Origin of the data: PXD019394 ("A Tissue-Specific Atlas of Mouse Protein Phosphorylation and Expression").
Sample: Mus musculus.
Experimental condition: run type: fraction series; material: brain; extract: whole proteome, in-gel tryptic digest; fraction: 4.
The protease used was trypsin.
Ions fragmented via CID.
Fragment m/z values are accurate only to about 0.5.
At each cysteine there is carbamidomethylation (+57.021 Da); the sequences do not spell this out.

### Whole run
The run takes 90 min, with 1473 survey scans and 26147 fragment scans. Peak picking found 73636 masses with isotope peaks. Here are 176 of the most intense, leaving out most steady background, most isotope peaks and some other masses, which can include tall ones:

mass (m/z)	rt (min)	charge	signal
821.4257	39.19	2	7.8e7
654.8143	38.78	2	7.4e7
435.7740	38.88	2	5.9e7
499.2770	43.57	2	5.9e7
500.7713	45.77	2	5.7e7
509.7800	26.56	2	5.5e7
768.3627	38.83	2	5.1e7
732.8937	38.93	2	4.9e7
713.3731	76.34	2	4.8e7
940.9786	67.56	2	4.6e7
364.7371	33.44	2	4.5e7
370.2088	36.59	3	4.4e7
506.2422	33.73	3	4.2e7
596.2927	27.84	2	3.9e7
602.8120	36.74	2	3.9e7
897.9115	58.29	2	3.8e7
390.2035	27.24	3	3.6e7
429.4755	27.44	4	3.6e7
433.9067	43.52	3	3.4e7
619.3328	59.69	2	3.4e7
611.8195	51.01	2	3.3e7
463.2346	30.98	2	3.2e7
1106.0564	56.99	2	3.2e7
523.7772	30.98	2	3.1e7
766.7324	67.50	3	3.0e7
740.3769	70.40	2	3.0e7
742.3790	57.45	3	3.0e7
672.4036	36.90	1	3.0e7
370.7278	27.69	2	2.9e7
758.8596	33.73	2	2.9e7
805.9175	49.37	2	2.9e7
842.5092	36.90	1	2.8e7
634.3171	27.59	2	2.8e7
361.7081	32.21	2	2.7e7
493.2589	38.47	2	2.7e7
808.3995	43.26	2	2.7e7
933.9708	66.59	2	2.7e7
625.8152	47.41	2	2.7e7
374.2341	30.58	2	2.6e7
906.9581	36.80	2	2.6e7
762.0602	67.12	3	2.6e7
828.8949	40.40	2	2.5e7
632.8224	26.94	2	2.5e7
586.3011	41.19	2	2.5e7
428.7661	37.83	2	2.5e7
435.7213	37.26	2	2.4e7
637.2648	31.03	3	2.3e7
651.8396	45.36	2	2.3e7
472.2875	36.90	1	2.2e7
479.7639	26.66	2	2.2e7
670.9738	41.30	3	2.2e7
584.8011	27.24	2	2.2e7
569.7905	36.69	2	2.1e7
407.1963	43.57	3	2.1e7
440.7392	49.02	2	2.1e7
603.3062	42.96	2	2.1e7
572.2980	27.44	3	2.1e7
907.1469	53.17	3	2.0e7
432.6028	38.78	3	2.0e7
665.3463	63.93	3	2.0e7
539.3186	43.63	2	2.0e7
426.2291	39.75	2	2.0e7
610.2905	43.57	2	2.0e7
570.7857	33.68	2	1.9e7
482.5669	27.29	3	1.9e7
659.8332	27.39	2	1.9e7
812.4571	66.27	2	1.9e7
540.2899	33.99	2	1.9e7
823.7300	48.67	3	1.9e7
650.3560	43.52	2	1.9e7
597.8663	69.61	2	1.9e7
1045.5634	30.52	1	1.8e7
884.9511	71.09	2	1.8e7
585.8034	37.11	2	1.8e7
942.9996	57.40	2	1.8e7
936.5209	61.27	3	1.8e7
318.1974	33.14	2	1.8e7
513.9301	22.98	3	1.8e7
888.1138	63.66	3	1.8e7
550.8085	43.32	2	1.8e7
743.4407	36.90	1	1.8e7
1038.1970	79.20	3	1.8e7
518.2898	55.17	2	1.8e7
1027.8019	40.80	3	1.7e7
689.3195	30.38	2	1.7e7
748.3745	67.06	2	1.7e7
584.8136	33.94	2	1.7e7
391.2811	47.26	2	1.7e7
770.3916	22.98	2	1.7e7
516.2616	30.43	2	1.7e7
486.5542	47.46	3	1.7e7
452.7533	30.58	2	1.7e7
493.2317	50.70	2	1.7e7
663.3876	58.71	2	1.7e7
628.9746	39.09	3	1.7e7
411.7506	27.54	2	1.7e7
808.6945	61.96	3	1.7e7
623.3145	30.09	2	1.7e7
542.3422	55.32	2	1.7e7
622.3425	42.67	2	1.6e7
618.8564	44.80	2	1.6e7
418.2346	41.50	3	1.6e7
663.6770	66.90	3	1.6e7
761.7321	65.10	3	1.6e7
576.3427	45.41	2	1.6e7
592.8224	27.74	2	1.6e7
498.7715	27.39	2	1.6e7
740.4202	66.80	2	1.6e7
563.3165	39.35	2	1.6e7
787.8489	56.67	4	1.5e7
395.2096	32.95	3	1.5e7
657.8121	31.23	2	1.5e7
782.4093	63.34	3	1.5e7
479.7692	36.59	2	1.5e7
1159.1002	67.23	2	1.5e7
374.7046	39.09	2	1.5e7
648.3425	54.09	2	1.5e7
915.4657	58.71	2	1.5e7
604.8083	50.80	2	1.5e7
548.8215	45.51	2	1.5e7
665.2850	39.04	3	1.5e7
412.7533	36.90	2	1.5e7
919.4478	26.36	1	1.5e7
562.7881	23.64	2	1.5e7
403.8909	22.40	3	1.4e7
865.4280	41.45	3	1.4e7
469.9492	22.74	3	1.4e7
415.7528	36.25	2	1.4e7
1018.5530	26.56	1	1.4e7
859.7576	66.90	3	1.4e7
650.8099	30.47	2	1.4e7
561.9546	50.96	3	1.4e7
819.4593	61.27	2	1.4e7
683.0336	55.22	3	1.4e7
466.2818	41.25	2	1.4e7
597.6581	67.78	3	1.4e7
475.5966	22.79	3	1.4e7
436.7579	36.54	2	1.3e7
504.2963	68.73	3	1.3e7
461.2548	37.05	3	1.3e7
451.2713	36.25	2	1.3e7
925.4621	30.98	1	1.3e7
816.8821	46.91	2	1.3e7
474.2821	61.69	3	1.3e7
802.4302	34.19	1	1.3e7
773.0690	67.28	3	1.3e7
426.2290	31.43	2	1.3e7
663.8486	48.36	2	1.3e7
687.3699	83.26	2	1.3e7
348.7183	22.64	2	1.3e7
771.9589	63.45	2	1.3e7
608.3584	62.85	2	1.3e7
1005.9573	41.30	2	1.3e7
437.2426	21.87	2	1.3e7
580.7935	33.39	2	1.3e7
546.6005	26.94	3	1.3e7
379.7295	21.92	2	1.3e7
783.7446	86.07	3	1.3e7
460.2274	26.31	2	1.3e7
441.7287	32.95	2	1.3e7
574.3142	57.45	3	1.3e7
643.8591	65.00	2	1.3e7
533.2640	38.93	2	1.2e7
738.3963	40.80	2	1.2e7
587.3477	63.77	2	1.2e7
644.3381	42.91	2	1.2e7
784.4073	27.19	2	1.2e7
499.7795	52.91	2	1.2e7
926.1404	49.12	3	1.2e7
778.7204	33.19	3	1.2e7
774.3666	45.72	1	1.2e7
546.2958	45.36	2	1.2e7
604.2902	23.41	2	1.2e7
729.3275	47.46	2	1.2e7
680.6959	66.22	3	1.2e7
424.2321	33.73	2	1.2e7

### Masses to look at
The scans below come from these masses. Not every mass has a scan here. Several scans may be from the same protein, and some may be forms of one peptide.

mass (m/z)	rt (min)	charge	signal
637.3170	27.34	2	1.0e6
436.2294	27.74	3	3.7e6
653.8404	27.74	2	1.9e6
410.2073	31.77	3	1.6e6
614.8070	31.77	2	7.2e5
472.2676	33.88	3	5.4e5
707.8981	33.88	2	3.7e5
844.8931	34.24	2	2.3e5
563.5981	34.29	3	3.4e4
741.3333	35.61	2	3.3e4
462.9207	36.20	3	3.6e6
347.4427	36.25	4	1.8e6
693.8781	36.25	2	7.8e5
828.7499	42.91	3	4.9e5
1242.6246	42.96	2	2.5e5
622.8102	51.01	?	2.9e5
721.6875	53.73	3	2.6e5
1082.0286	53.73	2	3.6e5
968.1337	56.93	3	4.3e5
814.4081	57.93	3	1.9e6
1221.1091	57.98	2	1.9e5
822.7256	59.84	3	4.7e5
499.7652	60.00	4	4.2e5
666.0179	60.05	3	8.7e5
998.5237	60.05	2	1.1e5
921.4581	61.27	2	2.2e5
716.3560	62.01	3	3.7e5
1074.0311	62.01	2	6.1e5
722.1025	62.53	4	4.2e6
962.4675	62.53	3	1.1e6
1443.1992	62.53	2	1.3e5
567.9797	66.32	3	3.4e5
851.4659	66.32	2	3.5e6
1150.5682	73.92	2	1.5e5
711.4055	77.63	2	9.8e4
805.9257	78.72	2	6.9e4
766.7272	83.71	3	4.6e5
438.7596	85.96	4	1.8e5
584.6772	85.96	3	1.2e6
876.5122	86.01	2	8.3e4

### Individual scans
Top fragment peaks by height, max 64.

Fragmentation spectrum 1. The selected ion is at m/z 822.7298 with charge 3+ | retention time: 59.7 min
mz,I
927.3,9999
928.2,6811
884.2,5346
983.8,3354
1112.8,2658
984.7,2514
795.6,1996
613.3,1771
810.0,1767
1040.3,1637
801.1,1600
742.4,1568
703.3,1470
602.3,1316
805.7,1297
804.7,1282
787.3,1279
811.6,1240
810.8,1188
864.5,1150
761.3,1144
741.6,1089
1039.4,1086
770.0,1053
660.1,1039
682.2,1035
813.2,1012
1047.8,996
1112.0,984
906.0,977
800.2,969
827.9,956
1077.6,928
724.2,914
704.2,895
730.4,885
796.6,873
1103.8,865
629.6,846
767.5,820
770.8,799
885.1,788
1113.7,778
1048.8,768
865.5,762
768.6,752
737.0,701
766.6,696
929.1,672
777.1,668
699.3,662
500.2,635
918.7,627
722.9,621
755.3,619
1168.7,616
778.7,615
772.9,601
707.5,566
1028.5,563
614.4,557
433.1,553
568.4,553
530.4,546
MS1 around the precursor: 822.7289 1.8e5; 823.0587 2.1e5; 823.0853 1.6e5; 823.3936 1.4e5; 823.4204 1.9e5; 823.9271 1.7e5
Possible peptides:
1) LEEQLSIN[+0.9840]GYDYNCHVELIR (confidence 0.85)
Protein: Spliceosome associated factor 3, U4/U6 recycling protein (Sart3, Q9JLI8)
Assigned peaks:
| m/z | ion |
|---|---|
| 500.2 | b4 |
| 602.3 | y9++ |
| 613.3 | b5 |
| 614.4 | b5 isotope |
| 660.1 | y10++ |
| 682.2 | b6-H2O |
| 741.6 | y11++ |
| 770.0 | y12++ |
| 813.2 | b7 |
| 884.2 | y14++ |
| 927.3 | y15++ |
| 983.8 | y16++ |
| 1040.3 | y8 |
| 1047.8 | y17++ |
| 1112.8 | y18++ |

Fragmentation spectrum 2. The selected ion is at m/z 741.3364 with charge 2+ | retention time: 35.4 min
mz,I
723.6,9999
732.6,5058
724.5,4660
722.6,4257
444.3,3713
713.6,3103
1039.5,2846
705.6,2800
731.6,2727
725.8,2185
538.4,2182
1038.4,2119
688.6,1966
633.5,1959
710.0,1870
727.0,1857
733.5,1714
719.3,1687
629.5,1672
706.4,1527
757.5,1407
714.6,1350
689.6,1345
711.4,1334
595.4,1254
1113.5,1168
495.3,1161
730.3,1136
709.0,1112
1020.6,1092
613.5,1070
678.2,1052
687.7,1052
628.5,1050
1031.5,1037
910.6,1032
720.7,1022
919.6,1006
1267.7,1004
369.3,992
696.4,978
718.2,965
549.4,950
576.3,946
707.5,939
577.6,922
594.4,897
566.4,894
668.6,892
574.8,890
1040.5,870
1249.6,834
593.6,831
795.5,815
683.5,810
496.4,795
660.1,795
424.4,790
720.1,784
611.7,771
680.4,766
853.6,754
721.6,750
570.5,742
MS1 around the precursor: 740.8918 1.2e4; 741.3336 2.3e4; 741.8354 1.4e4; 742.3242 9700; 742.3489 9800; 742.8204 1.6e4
Possible peptides:
1) DTSM[+15.9949]ECLGQPLSK (confidence 0.70)
2) SGDFPPGDGGPEPPR (confidence 0.05)
The evidence is split between these peptides.
Protein: Pleckstrin homology domain-containing family M member 2 (Plekhm2, Q80TQ5), if the peptide is right
Assigned peaks (first sequence):
| m/z | ion |
|---|---|
| 444.3 | y4 |
| 629.5 | y6 |
| 633.5 | y11++ |
| 732.6 | prec-H2O++ |
| 853.6 | b7 |
| 1031.5 | y9 |
| 1038.4 | b9 |

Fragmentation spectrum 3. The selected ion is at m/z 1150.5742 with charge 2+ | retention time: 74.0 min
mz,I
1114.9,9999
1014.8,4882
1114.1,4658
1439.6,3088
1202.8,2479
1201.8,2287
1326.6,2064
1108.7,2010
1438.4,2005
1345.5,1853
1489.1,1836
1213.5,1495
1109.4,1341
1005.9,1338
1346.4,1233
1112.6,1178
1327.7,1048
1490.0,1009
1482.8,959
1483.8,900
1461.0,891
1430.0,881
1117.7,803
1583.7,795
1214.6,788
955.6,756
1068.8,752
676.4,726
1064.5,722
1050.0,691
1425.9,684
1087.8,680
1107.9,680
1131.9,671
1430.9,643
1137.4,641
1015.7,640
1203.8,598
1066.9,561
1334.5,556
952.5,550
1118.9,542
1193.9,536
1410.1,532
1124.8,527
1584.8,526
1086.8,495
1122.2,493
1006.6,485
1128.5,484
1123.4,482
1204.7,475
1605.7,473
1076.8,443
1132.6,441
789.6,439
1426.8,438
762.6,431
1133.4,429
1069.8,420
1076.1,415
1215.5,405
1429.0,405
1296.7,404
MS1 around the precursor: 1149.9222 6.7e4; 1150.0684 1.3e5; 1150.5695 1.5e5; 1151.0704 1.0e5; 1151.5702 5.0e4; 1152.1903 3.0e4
Possible peptides:
1) ATVPIYATGVLTCYIQEEDR via the M+1 peak (confidence 0.99)
Protein: RAB11-binding protein RELCH (Relch, Q148V7)
Assigned peaks:
| m/z | ion |
|---|---|
| 676.4 | y5 |
| 952.5 | y7 |
| 955.6 | b10-H2O |
| 1014.8 | y17++ |
| 1068.8 | b11-H2O |
| 1069.8 | b11-H2O isotope |
| 1086.8 | b11 |
| 1112.6 | y8 |
| 1114.9 | y19++ |
| 1213.5 | y9 |
| 1214.6 | y9 isotope |
| 1326.6 | y10 |
| 1327.7 | y10 isotope |
| 1482.8 | y12 |
| 1483.8 | y12 isotope |
| 1583.7 | y13 |
| 1584.8 | y13 isotope |

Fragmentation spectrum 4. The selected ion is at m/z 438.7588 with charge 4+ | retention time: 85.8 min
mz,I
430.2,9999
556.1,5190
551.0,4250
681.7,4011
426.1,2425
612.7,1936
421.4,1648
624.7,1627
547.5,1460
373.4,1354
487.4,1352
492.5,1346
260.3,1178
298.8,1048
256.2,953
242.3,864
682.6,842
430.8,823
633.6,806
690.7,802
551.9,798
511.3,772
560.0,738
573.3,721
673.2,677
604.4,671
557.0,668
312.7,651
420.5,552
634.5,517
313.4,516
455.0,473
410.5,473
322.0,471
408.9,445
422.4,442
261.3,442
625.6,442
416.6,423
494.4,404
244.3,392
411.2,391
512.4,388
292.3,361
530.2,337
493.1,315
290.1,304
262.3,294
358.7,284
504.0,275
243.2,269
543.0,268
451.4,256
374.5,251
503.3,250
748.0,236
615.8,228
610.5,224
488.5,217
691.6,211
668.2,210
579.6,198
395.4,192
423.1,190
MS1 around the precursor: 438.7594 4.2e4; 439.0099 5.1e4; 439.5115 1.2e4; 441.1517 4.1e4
Possible peptides:
1) ERDQLLHILFNLIK (confidence 0.99)
Protein: RAB11-binding protein RELCH (Relch, Q148V7)
Assigned peaks:
| m/z | ion |
|---|---|
| 242.3 | y2-H2O |
| 260.3 | y2 |
| 373.4 | y3 |
| 374.5 | y3 isotope |
| 430.8 | y7++ |
| 487.4 | y4 |
| 488.5 | y4 isotope |
| 551.0 | b9-H2O++ |
| 556.1 | y9++ |
| 612.7 | y10++ |
| 633.6 | b10++ |
| 681.7 | b11-H2O++ |
| 690.7 | b11++ |

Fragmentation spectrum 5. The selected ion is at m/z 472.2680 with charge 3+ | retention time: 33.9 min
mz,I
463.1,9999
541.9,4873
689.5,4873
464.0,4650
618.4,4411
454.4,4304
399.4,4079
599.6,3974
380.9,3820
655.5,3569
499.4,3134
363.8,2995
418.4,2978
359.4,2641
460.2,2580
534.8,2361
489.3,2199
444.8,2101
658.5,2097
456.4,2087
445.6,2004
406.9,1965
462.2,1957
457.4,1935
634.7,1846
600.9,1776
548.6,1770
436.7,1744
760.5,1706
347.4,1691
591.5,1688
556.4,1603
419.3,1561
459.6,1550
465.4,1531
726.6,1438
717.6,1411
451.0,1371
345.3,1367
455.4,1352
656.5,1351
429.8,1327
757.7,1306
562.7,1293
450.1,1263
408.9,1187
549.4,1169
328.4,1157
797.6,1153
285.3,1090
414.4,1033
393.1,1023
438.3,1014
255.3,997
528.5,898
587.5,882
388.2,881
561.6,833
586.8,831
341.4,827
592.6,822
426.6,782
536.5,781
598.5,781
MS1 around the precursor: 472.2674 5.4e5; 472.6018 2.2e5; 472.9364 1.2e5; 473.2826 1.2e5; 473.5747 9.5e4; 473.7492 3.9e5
Possible peptides:
1) KVLSGAVAAEAAEAK (confidence 0.99)
Protein: Spliceosome associated factor 3, U4/U6 recycling protein (Sart3, Q9JLI8)
Assigned peaks:
| m/z | ion |
|---|---|
| 328.4 | b7++ |
| 341.4 | b3 |
| 345.3 | y7++ |
| 347.4 | y3 |
| 363.8 | b8++ |
| 380.9 | y8++ |
| 399.4 | b9++ |
| 418.4 | y4 |
| 489.3 | y5 |
| 499.4 | b11++ |
| 534.8 | b12++ |
| 556.4 | b6 |
| 599.6 | b13++ |
| 618.4 | y6 |
| 655.5 | b7 |
| 656.5 | b7 isotope |
| 689.5 | y7 |
| 726.6 | b8 |
| 760.5 | y8 |
| 797.6 | b9 |

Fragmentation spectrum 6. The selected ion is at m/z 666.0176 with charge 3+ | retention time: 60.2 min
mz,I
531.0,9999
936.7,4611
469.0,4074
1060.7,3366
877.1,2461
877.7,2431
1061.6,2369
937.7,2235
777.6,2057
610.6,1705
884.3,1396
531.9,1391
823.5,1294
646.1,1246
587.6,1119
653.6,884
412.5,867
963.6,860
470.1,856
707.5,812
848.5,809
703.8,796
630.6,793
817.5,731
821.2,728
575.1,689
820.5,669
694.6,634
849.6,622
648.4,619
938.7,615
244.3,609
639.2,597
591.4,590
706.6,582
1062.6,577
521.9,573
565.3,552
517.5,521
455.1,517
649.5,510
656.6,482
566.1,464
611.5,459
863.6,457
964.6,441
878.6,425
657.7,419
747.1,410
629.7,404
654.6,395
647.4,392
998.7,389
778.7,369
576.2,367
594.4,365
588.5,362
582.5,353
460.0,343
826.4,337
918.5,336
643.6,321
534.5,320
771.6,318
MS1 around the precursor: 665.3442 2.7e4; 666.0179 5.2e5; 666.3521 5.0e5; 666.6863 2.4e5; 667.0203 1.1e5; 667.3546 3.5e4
Possible peptides:
1) TKDVHLEIPDAADSFIPK (confidence 0.99)
Protein: RAB11-binding protein RELCH (Relch, Q148V7)
Assigned peaks:
| m/z | ion |
|---|---|
| 244.3 | y2 |
| 412.5 | b7++ |
| 469.0 | b8++ |
| 517.5 | b9++ |
| 531.0 | y10++ |
| 575.1 | b10++ |
| 587.6 | y11++ |
| 591.4 | y5 |
| 610.6 | b11++ |
| 646.1 | b12++ |
| 706.6 | y6 |
| 747.1 | b14++ |
| 777.6 | y7 |
| 778.7 | y7 isotope |
| 820.5 | b15++ |
| 823.5 | b7 |
| 848.5 | y8 |
| 877.1 | b16++ |
| 884.3 | y16++ |
| 936.7 | b8 |
| 937.7 | b8 isotope |
| 963.6 | y9 |
| 964.6 | y9 isotope |
| 1060.7 | y10 |
| 1061.6 | y10 isotope |

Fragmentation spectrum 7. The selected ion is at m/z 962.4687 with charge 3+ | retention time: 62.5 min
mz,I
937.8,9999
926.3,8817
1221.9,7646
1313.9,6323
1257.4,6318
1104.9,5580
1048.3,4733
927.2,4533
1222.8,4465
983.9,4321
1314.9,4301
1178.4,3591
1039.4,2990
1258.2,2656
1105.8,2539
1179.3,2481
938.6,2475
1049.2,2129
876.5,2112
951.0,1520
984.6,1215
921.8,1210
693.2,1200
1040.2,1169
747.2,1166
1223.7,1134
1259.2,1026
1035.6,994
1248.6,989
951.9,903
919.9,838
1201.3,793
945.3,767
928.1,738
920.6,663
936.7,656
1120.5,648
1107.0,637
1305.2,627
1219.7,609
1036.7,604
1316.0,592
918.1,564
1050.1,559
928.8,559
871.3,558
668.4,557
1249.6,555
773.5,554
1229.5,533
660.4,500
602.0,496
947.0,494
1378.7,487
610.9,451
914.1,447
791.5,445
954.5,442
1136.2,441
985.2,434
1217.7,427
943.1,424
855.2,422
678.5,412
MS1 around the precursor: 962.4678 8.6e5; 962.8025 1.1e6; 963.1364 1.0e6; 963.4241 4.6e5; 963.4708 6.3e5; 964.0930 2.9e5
Possible peptides:
1) MQLASFLEDPQYQDQHSLHTEVIR (confidence 0.90)
Protein: RAB11-binding protein RELCH (Relch, Q148V7)
Assigned peaks:
| m/z | ion |
|---|---|
| 660.4 | b6-H2O |
| 678.5 | b6 |
| 773.5 | b7-H2O |
| 791.5 | b7 |
| 876.5 | y22+++ |
| 920.6 | b8 |
| 926.3 | y15++ |
| 954.5 | y8 |
| 983.9 | y16++ |
| 1035.6 | b9 |
| 1036.7 | b9 isotope |
| 1048.3 | y17++ |
| 1104.9 | y18++ |
| 1178.4 | y19++ |
| 1219.7 | y10 |
| 1221.9 | y20++ |
| 1248.6 | y21-NH3++ or y21-H2O++ |
| 1257.4 | y21++ |
| 1313.9 | y22++ |

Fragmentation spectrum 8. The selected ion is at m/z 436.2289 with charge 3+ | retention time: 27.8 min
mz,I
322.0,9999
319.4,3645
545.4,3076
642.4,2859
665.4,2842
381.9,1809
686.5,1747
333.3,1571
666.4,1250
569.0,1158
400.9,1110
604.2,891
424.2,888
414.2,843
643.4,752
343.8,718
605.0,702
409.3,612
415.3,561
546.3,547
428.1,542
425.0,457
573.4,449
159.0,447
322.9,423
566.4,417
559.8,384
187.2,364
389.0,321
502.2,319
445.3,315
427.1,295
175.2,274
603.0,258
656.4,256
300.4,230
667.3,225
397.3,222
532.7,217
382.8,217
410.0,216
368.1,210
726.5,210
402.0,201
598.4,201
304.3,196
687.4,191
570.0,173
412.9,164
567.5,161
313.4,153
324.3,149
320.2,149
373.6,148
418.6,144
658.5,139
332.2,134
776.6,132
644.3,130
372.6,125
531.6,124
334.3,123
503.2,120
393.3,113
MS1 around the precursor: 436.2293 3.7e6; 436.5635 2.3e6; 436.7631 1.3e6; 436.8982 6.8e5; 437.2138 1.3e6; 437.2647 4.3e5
Possible peptides:
1) VAEHEVPLQER (confidence 0.99)
Protein: a variant or close relative of RAB11-binding protein RELCH (Relch, Q148V7)
Assigned peaks:
| m/z | ion |
|---|---|
| 175.2 | y1 |
| 300.4 | b3 |
| 322.0 | y5++ |
| 333.3 | b6++ |
| 381.9 | b7++ |
| 414.2 | y3-H2O |
| 545.4 | y4 |
| 546.3 | y4 isotope |
| 566.4 | b5 |
| 567.5 | b5 isotope |
| 569.0 | y9++ |
| 604.2 | y10++ |
| 642.4 | y5 |
| 643.4 | y5 isotope |
| 665.4 | b6 |
| 666.4 | b6 isotope |

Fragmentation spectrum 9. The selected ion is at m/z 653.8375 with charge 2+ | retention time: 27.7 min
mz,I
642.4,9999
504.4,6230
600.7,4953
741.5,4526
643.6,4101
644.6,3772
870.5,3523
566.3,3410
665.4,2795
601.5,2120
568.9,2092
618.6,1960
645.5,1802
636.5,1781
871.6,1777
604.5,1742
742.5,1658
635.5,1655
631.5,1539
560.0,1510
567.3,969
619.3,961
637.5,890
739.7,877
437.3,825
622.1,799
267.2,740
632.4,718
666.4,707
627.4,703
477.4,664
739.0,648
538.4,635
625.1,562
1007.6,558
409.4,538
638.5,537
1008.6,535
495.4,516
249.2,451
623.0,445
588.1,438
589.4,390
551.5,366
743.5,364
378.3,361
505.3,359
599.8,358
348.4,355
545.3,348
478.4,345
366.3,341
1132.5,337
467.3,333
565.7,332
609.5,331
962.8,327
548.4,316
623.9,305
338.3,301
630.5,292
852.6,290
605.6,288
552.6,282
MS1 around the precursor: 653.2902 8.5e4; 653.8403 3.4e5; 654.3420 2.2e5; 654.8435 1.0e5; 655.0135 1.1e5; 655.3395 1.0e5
Same neutral mass as scan 8, in a different charge state and at about the same time. The peaks in common include that scan's b5, b6, y4, y5, y9++ and y10++.
Possible peptides:
1) VAEHEVPLQER (confidence 0.90)
Protein: a variant or close relative of RAB11-binding protein RELCH (Relch, Q148V7)
Assigned peaks:
| m/z | ion |
|---|---|
| 437.3 | b4 |
| 504.4 | y8++ |
| 545.3 | y4 |
| 548.4 | b5-H2O |
| 560.0 | y9-H2O++ |
| 566.3 | b5 |
| 567.3 | b5 isotope |
| 568.9 | y9++ |
| 604.5 | y10++ |
| 642.4 | y5 |
| 643.6 | y5 isotope |
| 665.4 | b6 |
| 666.4 | b6 isotope |
| 741.5 | y6 |
| 742.5 | y6 isotope |
| 852.6 | y7-H2O |
| 870.5 | y7 |
| 871.6 | y7 isotope |
| 1007.6 | y8 |
| 1132.5 | b10 |

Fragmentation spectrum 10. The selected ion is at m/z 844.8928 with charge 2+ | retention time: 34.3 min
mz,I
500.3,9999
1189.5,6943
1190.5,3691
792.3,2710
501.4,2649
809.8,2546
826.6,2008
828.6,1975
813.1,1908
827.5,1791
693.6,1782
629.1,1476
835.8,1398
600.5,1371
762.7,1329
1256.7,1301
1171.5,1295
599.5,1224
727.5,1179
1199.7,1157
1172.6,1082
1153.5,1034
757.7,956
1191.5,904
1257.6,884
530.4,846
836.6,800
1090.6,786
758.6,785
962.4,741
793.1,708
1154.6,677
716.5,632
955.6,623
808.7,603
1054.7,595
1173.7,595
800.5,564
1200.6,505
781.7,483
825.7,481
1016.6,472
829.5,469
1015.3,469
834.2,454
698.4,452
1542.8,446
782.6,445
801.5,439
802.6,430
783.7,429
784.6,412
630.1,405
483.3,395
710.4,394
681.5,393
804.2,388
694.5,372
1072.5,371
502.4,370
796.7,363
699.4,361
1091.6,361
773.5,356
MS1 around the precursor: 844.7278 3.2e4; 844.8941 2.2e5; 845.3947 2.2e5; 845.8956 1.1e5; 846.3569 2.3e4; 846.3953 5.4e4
Possible peptides:
1) SSEEGPM[+15.9949]LDQVPQQK (confidence 0.99)
Protein: Microtubule-associated protein (Map4, E9PZ43)
Assigned peaks:
| m/z | ion |
|---|---|
| 483.3 | y4-NH3 |
| 500.3 | y4 |
| 501.4 | y4 isotope |
| 599.5 | y5 |
| 600.5 | y10++ |
| 629.1 | y11++ |
| 693.6 | y12++ |
| 710.4 | y6-NH3 |
| 727.5 | y6 |
| 835.8 | prec-H2O++ |
| 955.6 | y8 |
| 962.4 | b9 |
| 1072.5 | b10-H2O |
| 1090.6 | b10 |
| 1091.6 | b10 isotope |
| 1171.5 | b11-H2O |
| 1189.5 | b11 |
| 1190.5 | b11 isotope |
| 1199.7 | y10 |
| 1200.6 | y10 isotope |
| 1256.7 | y11 |
| 1257.6 | y11 isotope |
| 1542.8 | b14 |

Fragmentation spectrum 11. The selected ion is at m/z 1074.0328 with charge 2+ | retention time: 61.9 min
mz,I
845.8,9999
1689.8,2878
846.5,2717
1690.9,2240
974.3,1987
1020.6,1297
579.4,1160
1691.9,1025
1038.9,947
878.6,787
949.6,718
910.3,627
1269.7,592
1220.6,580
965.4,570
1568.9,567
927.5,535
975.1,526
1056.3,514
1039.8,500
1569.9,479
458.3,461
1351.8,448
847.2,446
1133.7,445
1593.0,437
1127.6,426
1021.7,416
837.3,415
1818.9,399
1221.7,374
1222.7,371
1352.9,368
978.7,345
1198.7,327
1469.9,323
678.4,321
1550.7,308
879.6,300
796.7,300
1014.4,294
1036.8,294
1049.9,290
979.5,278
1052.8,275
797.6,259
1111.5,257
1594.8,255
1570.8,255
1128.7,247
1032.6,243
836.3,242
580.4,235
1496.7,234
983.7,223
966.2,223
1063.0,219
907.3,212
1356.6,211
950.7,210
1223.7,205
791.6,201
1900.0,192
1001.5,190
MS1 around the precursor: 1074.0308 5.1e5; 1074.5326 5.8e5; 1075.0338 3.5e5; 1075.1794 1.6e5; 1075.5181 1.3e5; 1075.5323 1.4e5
Possible peptides:
1) TVQEPPGSMSIAASLVSEDTK (confidence 0.99)
Protein: RAB11-binding protein RELCH (Relch, Q148V7)
Assigned peaks:
| m/z | ion |
|---|---|
| 458.3 | b4 |
| 579.4 | y5 |
| 580.4 | y5 isotope |
| 678.4 | y6 |
| 791.6 | y7 |
| 845.8 | y17++ |
| 878.6 | y8 |
| 879.6 | y8 isotope |
| 927.5 | b9 |
| 949.6 | y9 |
| 950.7 | y9 isotope |
| 974.3 | y19++ |
| 1020.6 | y10 |
| 1021.7 | y10 isotope |
| 1127.6 | b11 |
| 1128.7 | b11 isotope |
| 1133.7 | y11 |
| 1198.7 | b12 |
| 1220.6 | y12 |
| 1221.7 | y12 isotope |
| 1269.7 | b13 |
| 1351.8 | y13 |
| 1352.9 | y13 isotope |
| 1469.9 | b15 |
| 1568.9 | b16 |
| 1569.9 | b16 isotope |
| 1593.0 | y16 |
| 1689.8 | y17 |
| 1690.9 | y17 isotope |
| 1818.9 | y18 |
| 1900.0 | b19 |

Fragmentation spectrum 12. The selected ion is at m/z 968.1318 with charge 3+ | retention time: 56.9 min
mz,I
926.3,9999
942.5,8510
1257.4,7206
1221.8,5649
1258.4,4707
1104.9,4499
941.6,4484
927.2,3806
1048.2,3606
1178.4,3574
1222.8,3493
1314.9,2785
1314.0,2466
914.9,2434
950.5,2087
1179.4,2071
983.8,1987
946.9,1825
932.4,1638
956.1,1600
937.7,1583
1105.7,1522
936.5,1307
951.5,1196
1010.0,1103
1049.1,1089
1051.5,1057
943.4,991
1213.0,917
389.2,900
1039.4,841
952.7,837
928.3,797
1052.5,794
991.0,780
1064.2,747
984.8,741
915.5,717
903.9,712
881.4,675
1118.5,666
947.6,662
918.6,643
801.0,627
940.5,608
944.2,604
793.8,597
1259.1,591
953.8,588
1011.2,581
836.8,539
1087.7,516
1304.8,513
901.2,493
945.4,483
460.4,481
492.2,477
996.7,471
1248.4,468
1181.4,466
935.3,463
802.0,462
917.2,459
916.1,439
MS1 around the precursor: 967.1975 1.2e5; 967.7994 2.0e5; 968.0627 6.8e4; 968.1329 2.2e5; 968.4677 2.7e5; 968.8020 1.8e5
Possible peptides:
1) M[+15.9949]QLASFLEDPQYQDQ[+0.9840]HSLHTEVIR (confidence 0.25)
2) M[+15.9949]QLASFLEDPQYQ[+0.9840]DQHSLHTEVIR (confidence 0.25)
3) M[+15.9949]QLASFLEDPQ[+0.9840]YQDQHSLHTEVIR (confidence 0.20)
4) M[+15.9949]QLASFLEDPQYQDQHSLHTEVIR via the M+1 peak (confidence 0.15)
Either deamidation, or the instrument picked a heavier isotope.
Protein: RAB11-binding protein RELCH (Relch, Q148V7)
Assigned peaks (first sequence):
| m/z | ion |
|---|---|
| 389.2 | b3 |
| 460.4 | b4 |
| 926.3 | y15++ |
| 936.5 | b8 or y8-H2O |
| 983.8 | y16++ |
| 1039.4 | y17-H2O++ |
| 1048.2 | y17++ |
| 1051.5 | b9 |
| 1052.5 | b9 isotope |
| 1104.9 | y18++ |
| 1178.4 | y19++ |
| 1221.8 | y20++ |
| 1257.4 | y21++ |
| 1314.0 | y22++ |

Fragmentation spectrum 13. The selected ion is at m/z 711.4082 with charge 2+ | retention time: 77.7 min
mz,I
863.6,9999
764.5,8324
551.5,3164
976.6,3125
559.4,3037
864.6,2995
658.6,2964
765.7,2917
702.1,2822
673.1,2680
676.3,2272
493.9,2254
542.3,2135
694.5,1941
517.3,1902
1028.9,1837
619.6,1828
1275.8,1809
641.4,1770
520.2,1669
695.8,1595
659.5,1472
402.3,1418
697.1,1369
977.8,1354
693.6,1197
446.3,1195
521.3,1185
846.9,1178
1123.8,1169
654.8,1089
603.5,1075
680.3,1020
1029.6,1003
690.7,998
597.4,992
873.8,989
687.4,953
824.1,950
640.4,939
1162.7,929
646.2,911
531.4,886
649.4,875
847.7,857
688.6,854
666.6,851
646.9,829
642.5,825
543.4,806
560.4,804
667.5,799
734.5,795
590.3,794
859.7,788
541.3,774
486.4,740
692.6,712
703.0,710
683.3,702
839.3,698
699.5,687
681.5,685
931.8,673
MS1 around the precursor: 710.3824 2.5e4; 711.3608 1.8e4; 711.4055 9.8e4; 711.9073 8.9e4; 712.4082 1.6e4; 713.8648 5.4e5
Possible peptides:
1) ALNFLVN[+0.9840]EFLLK (confidence 0.98)
Protein: RAB11-binding protein RELCH (Relch, Q148V7)
Assigned peaks:
| m/z | ion |
|---|---|
| 446.3 | b4 |
| 531.4 | a5 |
| 541.3 | b5-H2O |
| 542.3 | b5-NH3 |
| 543.4 | b5-NH3 isotope |
| 559.4 | b5 |
| 560.4 | b5 isotope |
| 619.6 | y10++ |
| 640.4 | b6-H2O |
| 641.4 | b6-NH3 |
| 642.5 | b6-NH3 isotope |
| 649.4 | y5 |
| 658.6 | b6 |
| 659.5 | b6 isotope |
| 764.5 | y6 |
| 765.7 | y6 isotope |
| 863.6 | y7 |
| 864.6 | y7 isotope |
| 976.6 | y8 |
| 977.8 | y8 isotope |
| 1123.8 | y9 |
| 1162.7 | b10 |
| 1275.8 | b11 |

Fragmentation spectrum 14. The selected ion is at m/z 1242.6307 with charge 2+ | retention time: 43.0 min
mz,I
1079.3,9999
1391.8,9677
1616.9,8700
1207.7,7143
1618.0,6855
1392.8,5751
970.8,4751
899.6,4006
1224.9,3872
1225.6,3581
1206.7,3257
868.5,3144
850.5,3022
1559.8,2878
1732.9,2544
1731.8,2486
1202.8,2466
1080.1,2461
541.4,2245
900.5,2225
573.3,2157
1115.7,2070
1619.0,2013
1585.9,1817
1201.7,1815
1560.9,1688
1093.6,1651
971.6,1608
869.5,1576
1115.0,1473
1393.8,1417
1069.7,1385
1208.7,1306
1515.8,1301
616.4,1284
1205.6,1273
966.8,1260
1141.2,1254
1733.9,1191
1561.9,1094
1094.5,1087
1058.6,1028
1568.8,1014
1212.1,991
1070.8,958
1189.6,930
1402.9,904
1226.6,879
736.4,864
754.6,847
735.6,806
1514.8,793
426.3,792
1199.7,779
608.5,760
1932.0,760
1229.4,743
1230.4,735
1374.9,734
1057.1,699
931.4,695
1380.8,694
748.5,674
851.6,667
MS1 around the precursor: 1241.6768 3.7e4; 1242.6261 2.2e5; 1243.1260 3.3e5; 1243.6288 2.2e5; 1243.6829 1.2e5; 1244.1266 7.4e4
Possible peptides:
1) QGAAPQAEN[+0.9840]GPAPGPAVAPSVATEAPK (confidence 0.90)
Protein: Spliceosome associated factor 3, U4/U6 recycling protein (Sart3, Q9JLI8)
Assigned peaks:
| m/z | ion |
|---|---|
| 426.3 | y4-H2O |
| 616.4 | y6 |
| 736.4 | b8-NH3 |
| 850.5 | b9-H2O |
| 851.6 | b9-H2O isotope |
| 868.5 | b9 |
| 869.5 | b9 isotope |
| 899.6 | y9 |
| 900.5 | y9 isotope |
| 931.4 | y20++ |
| 966.8 | y21++ |
| 970.8 | y10 |
| 971.6 | y10 isotope |
| 1069.7 | y11 |
| 1070.8 | y11 isotope |
| 1079.3 | y23++ |
| 1093.6 | b12 |
| 1094.5 | b12 isotope |
| 1141.2 | y25-H2O++ |
| 1374.9 | y15-NH3 |
| 1391.8 | y15 |
| 1392.8 | y15 isotope |
| 1514.8 | b17 |
| 1559.8 | y17 |
| 1560.9 | y17 isotope |
| 1568.8 | b18-NH3 |
| 1585.9 | b18 |
| 1616.9 | y18 |
| 1618.0 | y18 isotope |
| 1932.0 | y21 |

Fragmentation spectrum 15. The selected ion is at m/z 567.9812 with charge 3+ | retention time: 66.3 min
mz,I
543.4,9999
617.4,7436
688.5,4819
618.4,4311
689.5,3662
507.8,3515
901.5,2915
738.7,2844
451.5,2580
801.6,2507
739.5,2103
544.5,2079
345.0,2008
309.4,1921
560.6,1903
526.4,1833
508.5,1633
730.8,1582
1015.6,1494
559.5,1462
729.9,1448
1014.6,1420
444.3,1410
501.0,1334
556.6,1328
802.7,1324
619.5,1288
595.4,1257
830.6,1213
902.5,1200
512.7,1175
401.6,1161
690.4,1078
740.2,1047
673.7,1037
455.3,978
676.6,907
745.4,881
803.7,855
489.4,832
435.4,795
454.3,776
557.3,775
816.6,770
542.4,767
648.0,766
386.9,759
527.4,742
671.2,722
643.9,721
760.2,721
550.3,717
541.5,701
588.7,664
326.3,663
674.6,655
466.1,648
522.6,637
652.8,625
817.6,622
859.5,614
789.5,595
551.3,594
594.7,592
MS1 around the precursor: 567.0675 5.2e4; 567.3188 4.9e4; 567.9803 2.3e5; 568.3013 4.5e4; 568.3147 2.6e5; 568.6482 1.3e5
Possible peptides:
1) LLVAESCGALAPYLPK (confidence 0.90)
Protein: RAB11-binding protein RELCH (Relch, Q148V7)
Assigned peaks:
| m/z | ion |
|---|---|
| 309.4 | y5++ |
| 326.3 | b3 |
| 345.0 | y6++ |
| 451.5 | b9++ |
| 507.8 | b10++ |
| 526.4 | b5 |
| 527.4 | b5 isotope |
| 543.4 | b11++ |
| 595.4 | b6-H2O |
| 617.4 | y5 |
| 673.7 | b13++ |
| 688.5 | y6 |
| 738.7 | y14++ |
| 801.6 | y7 |
| 802.7 | y7 isotope |
| 830.6 | b8 |
| 901.5 | b9 |
| 902.5 | b9 isotope |
| 1014.6 | b10 |

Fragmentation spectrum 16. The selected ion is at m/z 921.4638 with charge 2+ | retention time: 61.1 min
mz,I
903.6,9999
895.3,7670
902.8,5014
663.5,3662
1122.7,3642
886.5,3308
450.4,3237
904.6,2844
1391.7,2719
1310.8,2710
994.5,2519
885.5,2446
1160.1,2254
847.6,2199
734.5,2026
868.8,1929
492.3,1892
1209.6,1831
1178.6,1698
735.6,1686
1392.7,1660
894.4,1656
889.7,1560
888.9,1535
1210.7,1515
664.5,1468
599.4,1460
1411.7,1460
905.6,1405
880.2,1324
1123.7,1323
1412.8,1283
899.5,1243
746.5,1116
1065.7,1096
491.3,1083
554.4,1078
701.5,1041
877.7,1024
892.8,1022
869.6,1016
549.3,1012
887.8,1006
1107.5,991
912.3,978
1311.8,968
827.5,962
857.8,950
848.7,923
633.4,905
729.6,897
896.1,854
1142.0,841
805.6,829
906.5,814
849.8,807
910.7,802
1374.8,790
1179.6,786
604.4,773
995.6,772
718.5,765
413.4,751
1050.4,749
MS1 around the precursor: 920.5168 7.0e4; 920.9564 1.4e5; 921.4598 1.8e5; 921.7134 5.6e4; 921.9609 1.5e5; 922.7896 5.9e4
Possible peptides:
1) MGQLTTSGAM[+15.9949]LANVFQR via the M+1 peak (confidence 0.98)
Protein: RAB11-binding protein RELCH (Relch, Q148V7)
Assigned peaks:
| m/z | ion |
|---|---|
| 413.4 | b4-NH3 |
| 450.4 | y3 |
| 549.3 | y4 |
| 604.4 | a6 |
| 663.5 | y5 |
| 664.5 | y5 isotope |
| 701.5 | b7-H2O |
| 734.5 | y6 |
| 847.6 | y7 |
| 848.7 | y7 isotope |
| 912.3 | prec-H2O++ |
| 994.5 | b10 or y8 |
| 1065.7 | y9 |
| 1107.5 | b11 |
| 1122.7 | y10 |
| 1123.7 | y10 isotope |
| 1178.6 | b12 |
| 1179.6 | b12 isotope |
| 1209.6 | y11 |
| 1210.7 | y11 isotope |
| 1310.8 | y12 |
| 1311.8 | y12 isotope |
| 1374.8 | b14-NH3 |
| 1391.7 | b14 |
| 1392.7 | b14 isotope |
| 1411.7 | y13 |
| 1412.8 | y13 isotope |

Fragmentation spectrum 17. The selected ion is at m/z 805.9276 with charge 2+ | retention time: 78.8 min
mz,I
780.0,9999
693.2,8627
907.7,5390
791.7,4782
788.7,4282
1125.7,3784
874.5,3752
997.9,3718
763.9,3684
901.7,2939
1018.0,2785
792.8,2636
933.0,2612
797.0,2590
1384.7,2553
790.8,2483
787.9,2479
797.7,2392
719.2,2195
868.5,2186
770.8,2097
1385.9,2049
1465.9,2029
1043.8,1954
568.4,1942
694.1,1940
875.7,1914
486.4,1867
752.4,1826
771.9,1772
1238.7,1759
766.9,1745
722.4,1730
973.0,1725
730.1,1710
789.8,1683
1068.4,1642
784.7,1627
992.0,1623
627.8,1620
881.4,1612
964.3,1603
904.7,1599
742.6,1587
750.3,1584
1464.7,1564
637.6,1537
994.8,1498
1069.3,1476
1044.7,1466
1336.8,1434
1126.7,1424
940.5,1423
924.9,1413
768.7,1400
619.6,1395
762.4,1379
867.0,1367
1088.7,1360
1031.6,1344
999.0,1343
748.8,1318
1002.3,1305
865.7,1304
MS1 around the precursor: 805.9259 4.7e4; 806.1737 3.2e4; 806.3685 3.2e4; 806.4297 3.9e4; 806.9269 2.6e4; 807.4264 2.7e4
Possible peptides: unknown

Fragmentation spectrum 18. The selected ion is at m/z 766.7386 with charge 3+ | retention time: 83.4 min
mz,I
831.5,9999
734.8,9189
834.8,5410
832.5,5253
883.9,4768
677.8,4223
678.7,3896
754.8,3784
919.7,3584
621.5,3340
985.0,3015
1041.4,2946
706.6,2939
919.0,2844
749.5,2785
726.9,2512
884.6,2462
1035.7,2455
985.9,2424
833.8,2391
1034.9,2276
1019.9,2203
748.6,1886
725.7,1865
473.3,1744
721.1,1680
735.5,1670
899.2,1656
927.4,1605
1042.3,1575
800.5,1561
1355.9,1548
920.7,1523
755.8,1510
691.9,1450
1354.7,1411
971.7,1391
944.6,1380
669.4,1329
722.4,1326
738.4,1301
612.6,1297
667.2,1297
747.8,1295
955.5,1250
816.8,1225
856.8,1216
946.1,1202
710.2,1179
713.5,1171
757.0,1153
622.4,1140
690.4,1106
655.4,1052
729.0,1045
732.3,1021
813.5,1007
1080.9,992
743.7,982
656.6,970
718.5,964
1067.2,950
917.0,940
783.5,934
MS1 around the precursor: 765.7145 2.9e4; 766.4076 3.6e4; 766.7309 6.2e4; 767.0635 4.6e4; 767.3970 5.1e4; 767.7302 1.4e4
Possible peptides:
1) TDLMAVTLAQSLAHN[+0.9840]VGIISDK (confidence 0.70)
2) TDLMAVTLAQ[+0.9840]SLAHNVGIISDK (confidence 0.10)
The site of the modification is ambiguous.
Protein: Disintegrin and metalloproteinase domain-containing protein 22 (Adam22, Q9R1V6)
Assigned peaks (first sequence):
| m/z | ion |
|---|---|
| 691.9 | y13++ |
| 726.9 | b14++ |
| 732.3 | b7 |
| 834.8 | y16++ |
| 883.9 | y17++ |
| 919.0 | b18++ |
| 919.7 | y18++ |
| 985.0 | y19++ |
| 1041.4 | y20++ |

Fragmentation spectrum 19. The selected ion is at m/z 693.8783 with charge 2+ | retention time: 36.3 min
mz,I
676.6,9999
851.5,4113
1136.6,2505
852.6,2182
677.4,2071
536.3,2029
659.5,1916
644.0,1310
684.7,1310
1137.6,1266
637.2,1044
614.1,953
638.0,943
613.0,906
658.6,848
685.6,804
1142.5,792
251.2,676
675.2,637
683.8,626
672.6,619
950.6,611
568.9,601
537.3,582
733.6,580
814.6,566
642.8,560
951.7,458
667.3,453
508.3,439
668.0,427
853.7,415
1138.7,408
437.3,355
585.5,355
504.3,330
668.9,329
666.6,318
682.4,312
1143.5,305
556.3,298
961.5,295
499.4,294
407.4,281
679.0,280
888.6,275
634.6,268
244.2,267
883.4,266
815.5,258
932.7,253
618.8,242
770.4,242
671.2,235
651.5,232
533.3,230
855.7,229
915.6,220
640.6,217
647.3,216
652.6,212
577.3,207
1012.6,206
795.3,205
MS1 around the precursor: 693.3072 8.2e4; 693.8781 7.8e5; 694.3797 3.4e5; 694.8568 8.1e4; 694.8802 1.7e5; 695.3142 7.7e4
Possible peptides:
1) LHGEVPHIEVTR (confidence 0.99)
Protein: RAB11-binding protein RELCH (Relch, Q148V7)
Assigned peaks:
| m/z | ion |
|---|---|
| 251.2 | b2 |
| 437.3 | b4 |
| 504.3 | y4 |
| 508.3 | a5 |
| 536.3 | b5 |
| 537.3 | b5 isotope |
| 568.9 | y10++ |
| 637.2 | y11++ |
| 684.7 | prec-H2O++ |
| 770.4 | b7 |
| 851.5 | y7 |
| 852.6 | y7 isotope |
| 883.4 | b8 |
| 932.7 | y8-H2O |
| 950.6 | y8 |
| 951.7 | y8 isotope |
| 1012.6 | b9 |
| 1136.6 | y10 |
| 1137.6 | y10 isotope |

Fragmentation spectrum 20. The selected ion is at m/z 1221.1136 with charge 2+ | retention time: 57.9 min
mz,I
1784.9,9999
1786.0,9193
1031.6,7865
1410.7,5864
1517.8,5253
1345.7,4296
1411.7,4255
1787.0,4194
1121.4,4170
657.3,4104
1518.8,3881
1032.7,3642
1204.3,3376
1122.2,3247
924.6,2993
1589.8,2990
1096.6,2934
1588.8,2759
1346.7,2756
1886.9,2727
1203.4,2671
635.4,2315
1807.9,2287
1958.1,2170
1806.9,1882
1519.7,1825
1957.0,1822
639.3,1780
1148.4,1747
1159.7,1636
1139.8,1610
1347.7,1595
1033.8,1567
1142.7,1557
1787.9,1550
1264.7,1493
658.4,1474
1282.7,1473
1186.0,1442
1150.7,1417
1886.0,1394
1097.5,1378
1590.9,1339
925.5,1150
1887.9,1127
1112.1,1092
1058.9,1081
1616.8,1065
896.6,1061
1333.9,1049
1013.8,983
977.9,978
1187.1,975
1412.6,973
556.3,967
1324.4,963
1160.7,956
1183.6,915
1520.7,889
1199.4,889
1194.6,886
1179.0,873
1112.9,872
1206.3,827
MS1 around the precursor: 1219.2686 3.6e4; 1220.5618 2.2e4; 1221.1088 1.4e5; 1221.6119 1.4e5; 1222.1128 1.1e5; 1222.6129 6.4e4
Possible peptides:
1) AEHFATPAVGDSVQPSLVWSSQK (confidence 0.99)
Protein: RAB11-binding protein RELCH (Relch, Q148V7)
Assigned peaks:
| m/z | ion |
|---|---|
| 556.3 | b5 |
| 635.4 | y5 |
| 639.3 | b6-H2O |
| 657.3 | b6 |
| 658.4 | b6 isotope |
| 924.6 | b9 |
| 925.5 | b9 isotope |
| 1031.6 | y9 |
| 1032.7 | y9 isotope |
| 1096.6 | b11 |
| 1097.5 | b11 isotope |
| 1121.4 | y21++ |
| 1142.7 | y10-NH3 |
| 1159.7 | y10 |
| 1160.7 | y10 isotope |
| 1183.6 | b12 |
| 1264.7 | b13-H2O |
| 1282.7 | b13 |
| 1345.7 | y12 |
| 1346.7 | y12 isotope |
| 1410.7 | b14 |
| 1411.7 | b14 isotope |
| 1517.8 | y14 |
| 1518.8 | y14 isotope |
| 1616.8 | y15 |
| 1784.9 | y17 |
| 1786.0 | y17 isotope |
| 1806.9 | b18 |
| 1807.9 | b18 isotope |
| 1886.0 | y18 |
| 1957.0 | y19 |
| 1958.1 | y19 isotope |

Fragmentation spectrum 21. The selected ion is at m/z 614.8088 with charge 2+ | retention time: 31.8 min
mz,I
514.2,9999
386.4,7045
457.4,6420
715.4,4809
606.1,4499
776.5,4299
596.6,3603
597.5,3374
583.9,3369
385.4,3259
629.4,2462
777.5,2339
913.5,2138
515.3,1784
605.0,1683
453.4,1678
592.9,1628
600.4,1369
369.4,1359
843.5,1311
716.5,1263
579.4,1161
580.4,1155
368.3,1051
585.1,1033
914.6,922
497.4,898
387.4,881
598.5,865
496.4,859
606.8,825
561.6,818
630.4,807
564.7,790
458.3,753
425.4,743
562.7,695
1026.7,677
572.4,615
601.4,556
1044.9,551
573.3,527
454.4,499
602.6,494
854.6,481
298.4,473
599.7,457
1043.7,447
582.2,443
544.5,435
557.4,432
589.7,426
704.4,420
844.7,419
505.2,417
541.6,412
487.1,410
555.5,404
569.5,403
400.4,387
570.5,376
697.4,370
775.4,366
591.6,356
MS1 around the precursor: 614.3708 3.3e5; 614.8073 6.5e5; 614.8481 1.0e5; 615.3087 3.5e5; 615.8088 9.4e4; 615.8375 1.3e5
Possible peptides:
1) TTLHFDQPNR (confidence 0.99)
Protein: RAB11-binding protein RELCH (Relch, Q148V7)
Assigned peaks:
| m/z | ion |
|---|---|
| 298.4 | b3-H2O |
| 368.3 | y3-H2O |
| 386.4 | y3 |
| 387.4 | y3 isotope |
| 425.4 | a4 |
| 453.4 | b4 |
| 454.4 | b4 isotope |
| 457.4 | y7++ |
| 496.4 | y4-H2O |
| 497.4 | y4-NH3 |
| 514.2 | y8++ or y4 |
| 572.4 | a5 |
| 600.4 | b5 |
| 601.4 | b5 isotope |
| 606.1 | prec-H2O++ |
| 629.4 | y5 |
| 630.4 | y5 isotope |
| 697.4 | b6-H2O |
| 715.4 | b6 |
| 716.5 | b6 isotope |
| 776.5 | y6 |
| 777.5 | y6 isotope |
| 843.5 | b7 |
| 844.7 | b7 isotope |
| 913.5 | y7 |
| 914.6 | y7 isotope |

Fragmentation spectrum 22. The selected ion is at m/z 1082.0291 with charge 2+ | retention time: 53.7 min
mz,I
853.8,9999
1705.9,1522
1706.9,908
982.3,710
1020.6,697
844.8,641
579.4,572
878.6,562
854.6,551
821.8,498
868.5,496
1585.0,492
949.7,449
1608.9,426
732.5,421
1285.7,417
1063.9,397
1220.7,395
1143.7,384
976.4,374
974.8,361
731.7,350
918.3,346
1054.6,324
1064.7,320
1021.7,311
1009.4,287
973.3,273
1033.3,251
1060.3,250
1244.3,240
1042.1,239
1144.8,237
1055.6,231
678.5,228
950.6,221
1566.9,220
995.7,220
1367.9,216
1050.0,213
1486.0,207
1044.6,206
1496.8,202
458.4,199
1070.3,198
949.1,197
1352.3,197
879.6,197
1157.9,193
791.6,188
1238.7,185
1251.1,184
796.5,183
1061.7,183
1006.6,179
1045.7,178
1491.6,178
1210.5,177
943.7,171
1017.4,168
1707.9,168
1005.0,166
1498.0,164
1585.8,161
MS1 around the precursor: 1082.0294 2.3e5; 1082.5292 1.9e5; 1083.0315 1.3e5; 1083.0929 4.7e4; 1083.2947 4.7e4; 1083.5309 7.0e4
Against scan 11, the neutral mass is about 15.99 Da heavier. Shared peaks include scan 11's b4, y5, y6, y7, y8, y9, y10 and y12. Moved by the same mass: that scan's b11 to 1143.7, b13 to 1285.7, b15 to 1486.0, b16 to 1585.0, y13 to 1367.9.
Possible peptides:
1) TVQEPPGSM[+15.9949]SIAASLVSEDTK (confidence 0.99)
Protein: RAB11-binding protein RELCH (Relch, Q148V7)
Assigned peaks:
| m/z | ion |
|---|---|
| 458.4 | b4 |
| 579.4 | y5 |
| 678.5 | y6 |
| 791.6 | y7 |
| 796.5 | b8 |
| 853.8 | y17++ |
| 878.6 | y8 |
| 879.6 | y8 isotope |
| 918.3 | y18++ |
| 949.7 | y9 |
| 950.6 | y9 isotope |
| 982.3 | y19++ |
| 1020.6 | y10 |
| 1021.7 | y10 isotope |
| 1143.7 | b11 |
| 1144.8 | b11 isotope |
| 1220.7 | y12 |
| 1285.7 | b13 |
| 1367.9 | y13 |
| 1486.0 | b15 |
| 1566.9 | b16-H2O |
| 1585.0 | b16 |
| 1585.8 | b16 isotope |
| 1608.9 | y16 |
| 1705.9 | y17 |
| 1706.9 | y17 isotope |

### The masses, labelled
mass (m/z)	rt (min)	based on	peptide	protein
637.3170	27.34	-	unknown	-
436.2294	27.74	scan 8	VAEHEVPLQER	a variant or close relative of Relch
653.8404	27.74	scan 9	VAEHEVPLQER	a variant or close relative of Relch
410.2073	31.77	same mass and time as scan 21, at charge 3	TTLHFDQPNR	Relch
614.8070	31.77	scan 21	TTLHFDQPNR	Relch
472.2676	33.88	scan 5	KVLSGAVAAEAAEAK	Sart3
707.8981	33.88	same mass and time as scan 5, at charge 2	KVLSGAVAAEAAEAK	Sart3
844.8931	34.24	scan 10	SSEEGPM[+15.9949]LDQVPQQK	Map4
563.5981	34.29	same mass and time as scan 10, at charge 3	SSEEGPM[+15.9949]LDQVPQQK	Map4
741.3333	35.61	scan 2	DTSM[+15.9949]ECLGQPLSK (uncertain)	Plekhm2, if the peptide is right
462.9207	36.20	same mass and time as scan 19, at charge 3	LHGEVPHIEVTR	Relch
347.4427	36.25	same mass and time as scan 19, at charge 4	LHGEVPHIEVTR	Relch
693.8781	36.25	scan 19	LHGEVPHIEVTR	Relch
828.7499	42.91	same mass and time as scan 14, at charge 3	QGAAPQAEN[+0.9840]GPAPGPAVAPSVATEAPK	Sart3
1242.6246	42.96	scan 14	QGAAPQAEN[+0.9840]GPAPGPAVAPSVATEAPK	Sart3
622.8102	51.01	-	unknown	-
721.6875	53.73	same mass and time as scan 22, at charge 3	TVQEPPGSM[+15.9949]SIAASLVSEDTK	Relch
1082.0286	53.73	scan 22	TVQEPPGSM[+15.9949]SIAASLVSEDTK	Relch
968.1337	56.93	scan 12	M[+15.9949]QLASFLEDPQYQDQ[+0.9840]HSLHTEVIR (uncertain)	Relch
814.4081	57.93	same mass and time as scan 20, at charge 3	AEHFATPAVGDSVQPSLVWSSQK	Relch
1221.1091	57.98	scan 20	AEHFATPAVGDSVQPSLVWSSQK	Relch
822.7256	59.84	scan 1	LEEQLSIN[+0.9840]GYDYNCHVELIR	Sart3
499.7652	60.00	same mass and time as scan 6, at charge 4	TKDVHLEIPDAADSFIPK	Relch
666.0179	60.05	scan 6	TKDVHLEIPDAADSFIPK	Relch
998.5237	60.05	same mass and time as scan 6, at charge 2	TKDVHLEIPDAADSFIPK	Relch
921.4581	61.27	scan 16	MGQLTTSGAM[+15.9949]LANVFQR via the M+1 peak	Relch
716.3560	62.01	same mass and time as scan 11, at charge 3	TVQEPPGSMSIAASLVSEDTK	Relch
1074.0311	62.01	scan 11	TVQEPPGSMSIAASLVSEDTK	Relch
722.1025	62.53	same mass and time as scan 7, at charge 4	MQLASFLEDPQYQDQHSLHTEVIR	Relch
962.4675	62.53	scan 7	MQLASFLEDPQYQDQHSLHTEVIR	Relch
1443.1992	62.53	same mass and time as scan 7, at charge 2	MQLASFLEDPQYQDQHSLHTEVIR	Relch
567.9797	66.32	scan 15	LLVAESCGALAPYLPK	Relch
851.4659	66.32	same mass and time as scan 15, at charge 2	LLVAESCGALAPYLPK	Relch
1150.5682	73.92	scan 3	ATVPIYATGVLTCYIQEEDR via the M+1 peak	Relch
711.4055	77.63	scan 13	ALNFLVN[+0.9840]EFLLK	Relch
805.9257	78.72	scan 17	unknown	-
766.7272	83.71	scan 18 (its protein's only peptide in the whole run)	TDLMAVTLAQSLAHN[+0.9840]VGIISDK (site uncertain)	Adam22 (rests on one peptide)
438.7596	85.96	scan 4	ERDQLLHILFNLIK	Relch
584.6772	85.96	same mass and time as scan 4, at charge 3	ERDQLLHILFNLIK	Relch
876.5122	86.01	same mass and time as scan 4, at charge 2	ERDQLLHILFNLIK	Relch

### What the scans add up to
- Scans 1, 5 and 14: 3 peptides of Spliceosome associated factor 3, U4/U6 recycling protein (Sart3, Q9JLI8). These scans cover residues 37-51, 102-121 and 923-949 of its 962 residues.
- Scans 3, 4, 6, 7, 8, 9, 11, 12, 13, 15, 16, 19, 20, 21 and 22: 12 peptides of RAB11-binding protein RELCH (Relch, Q148V7) or of its close relatives.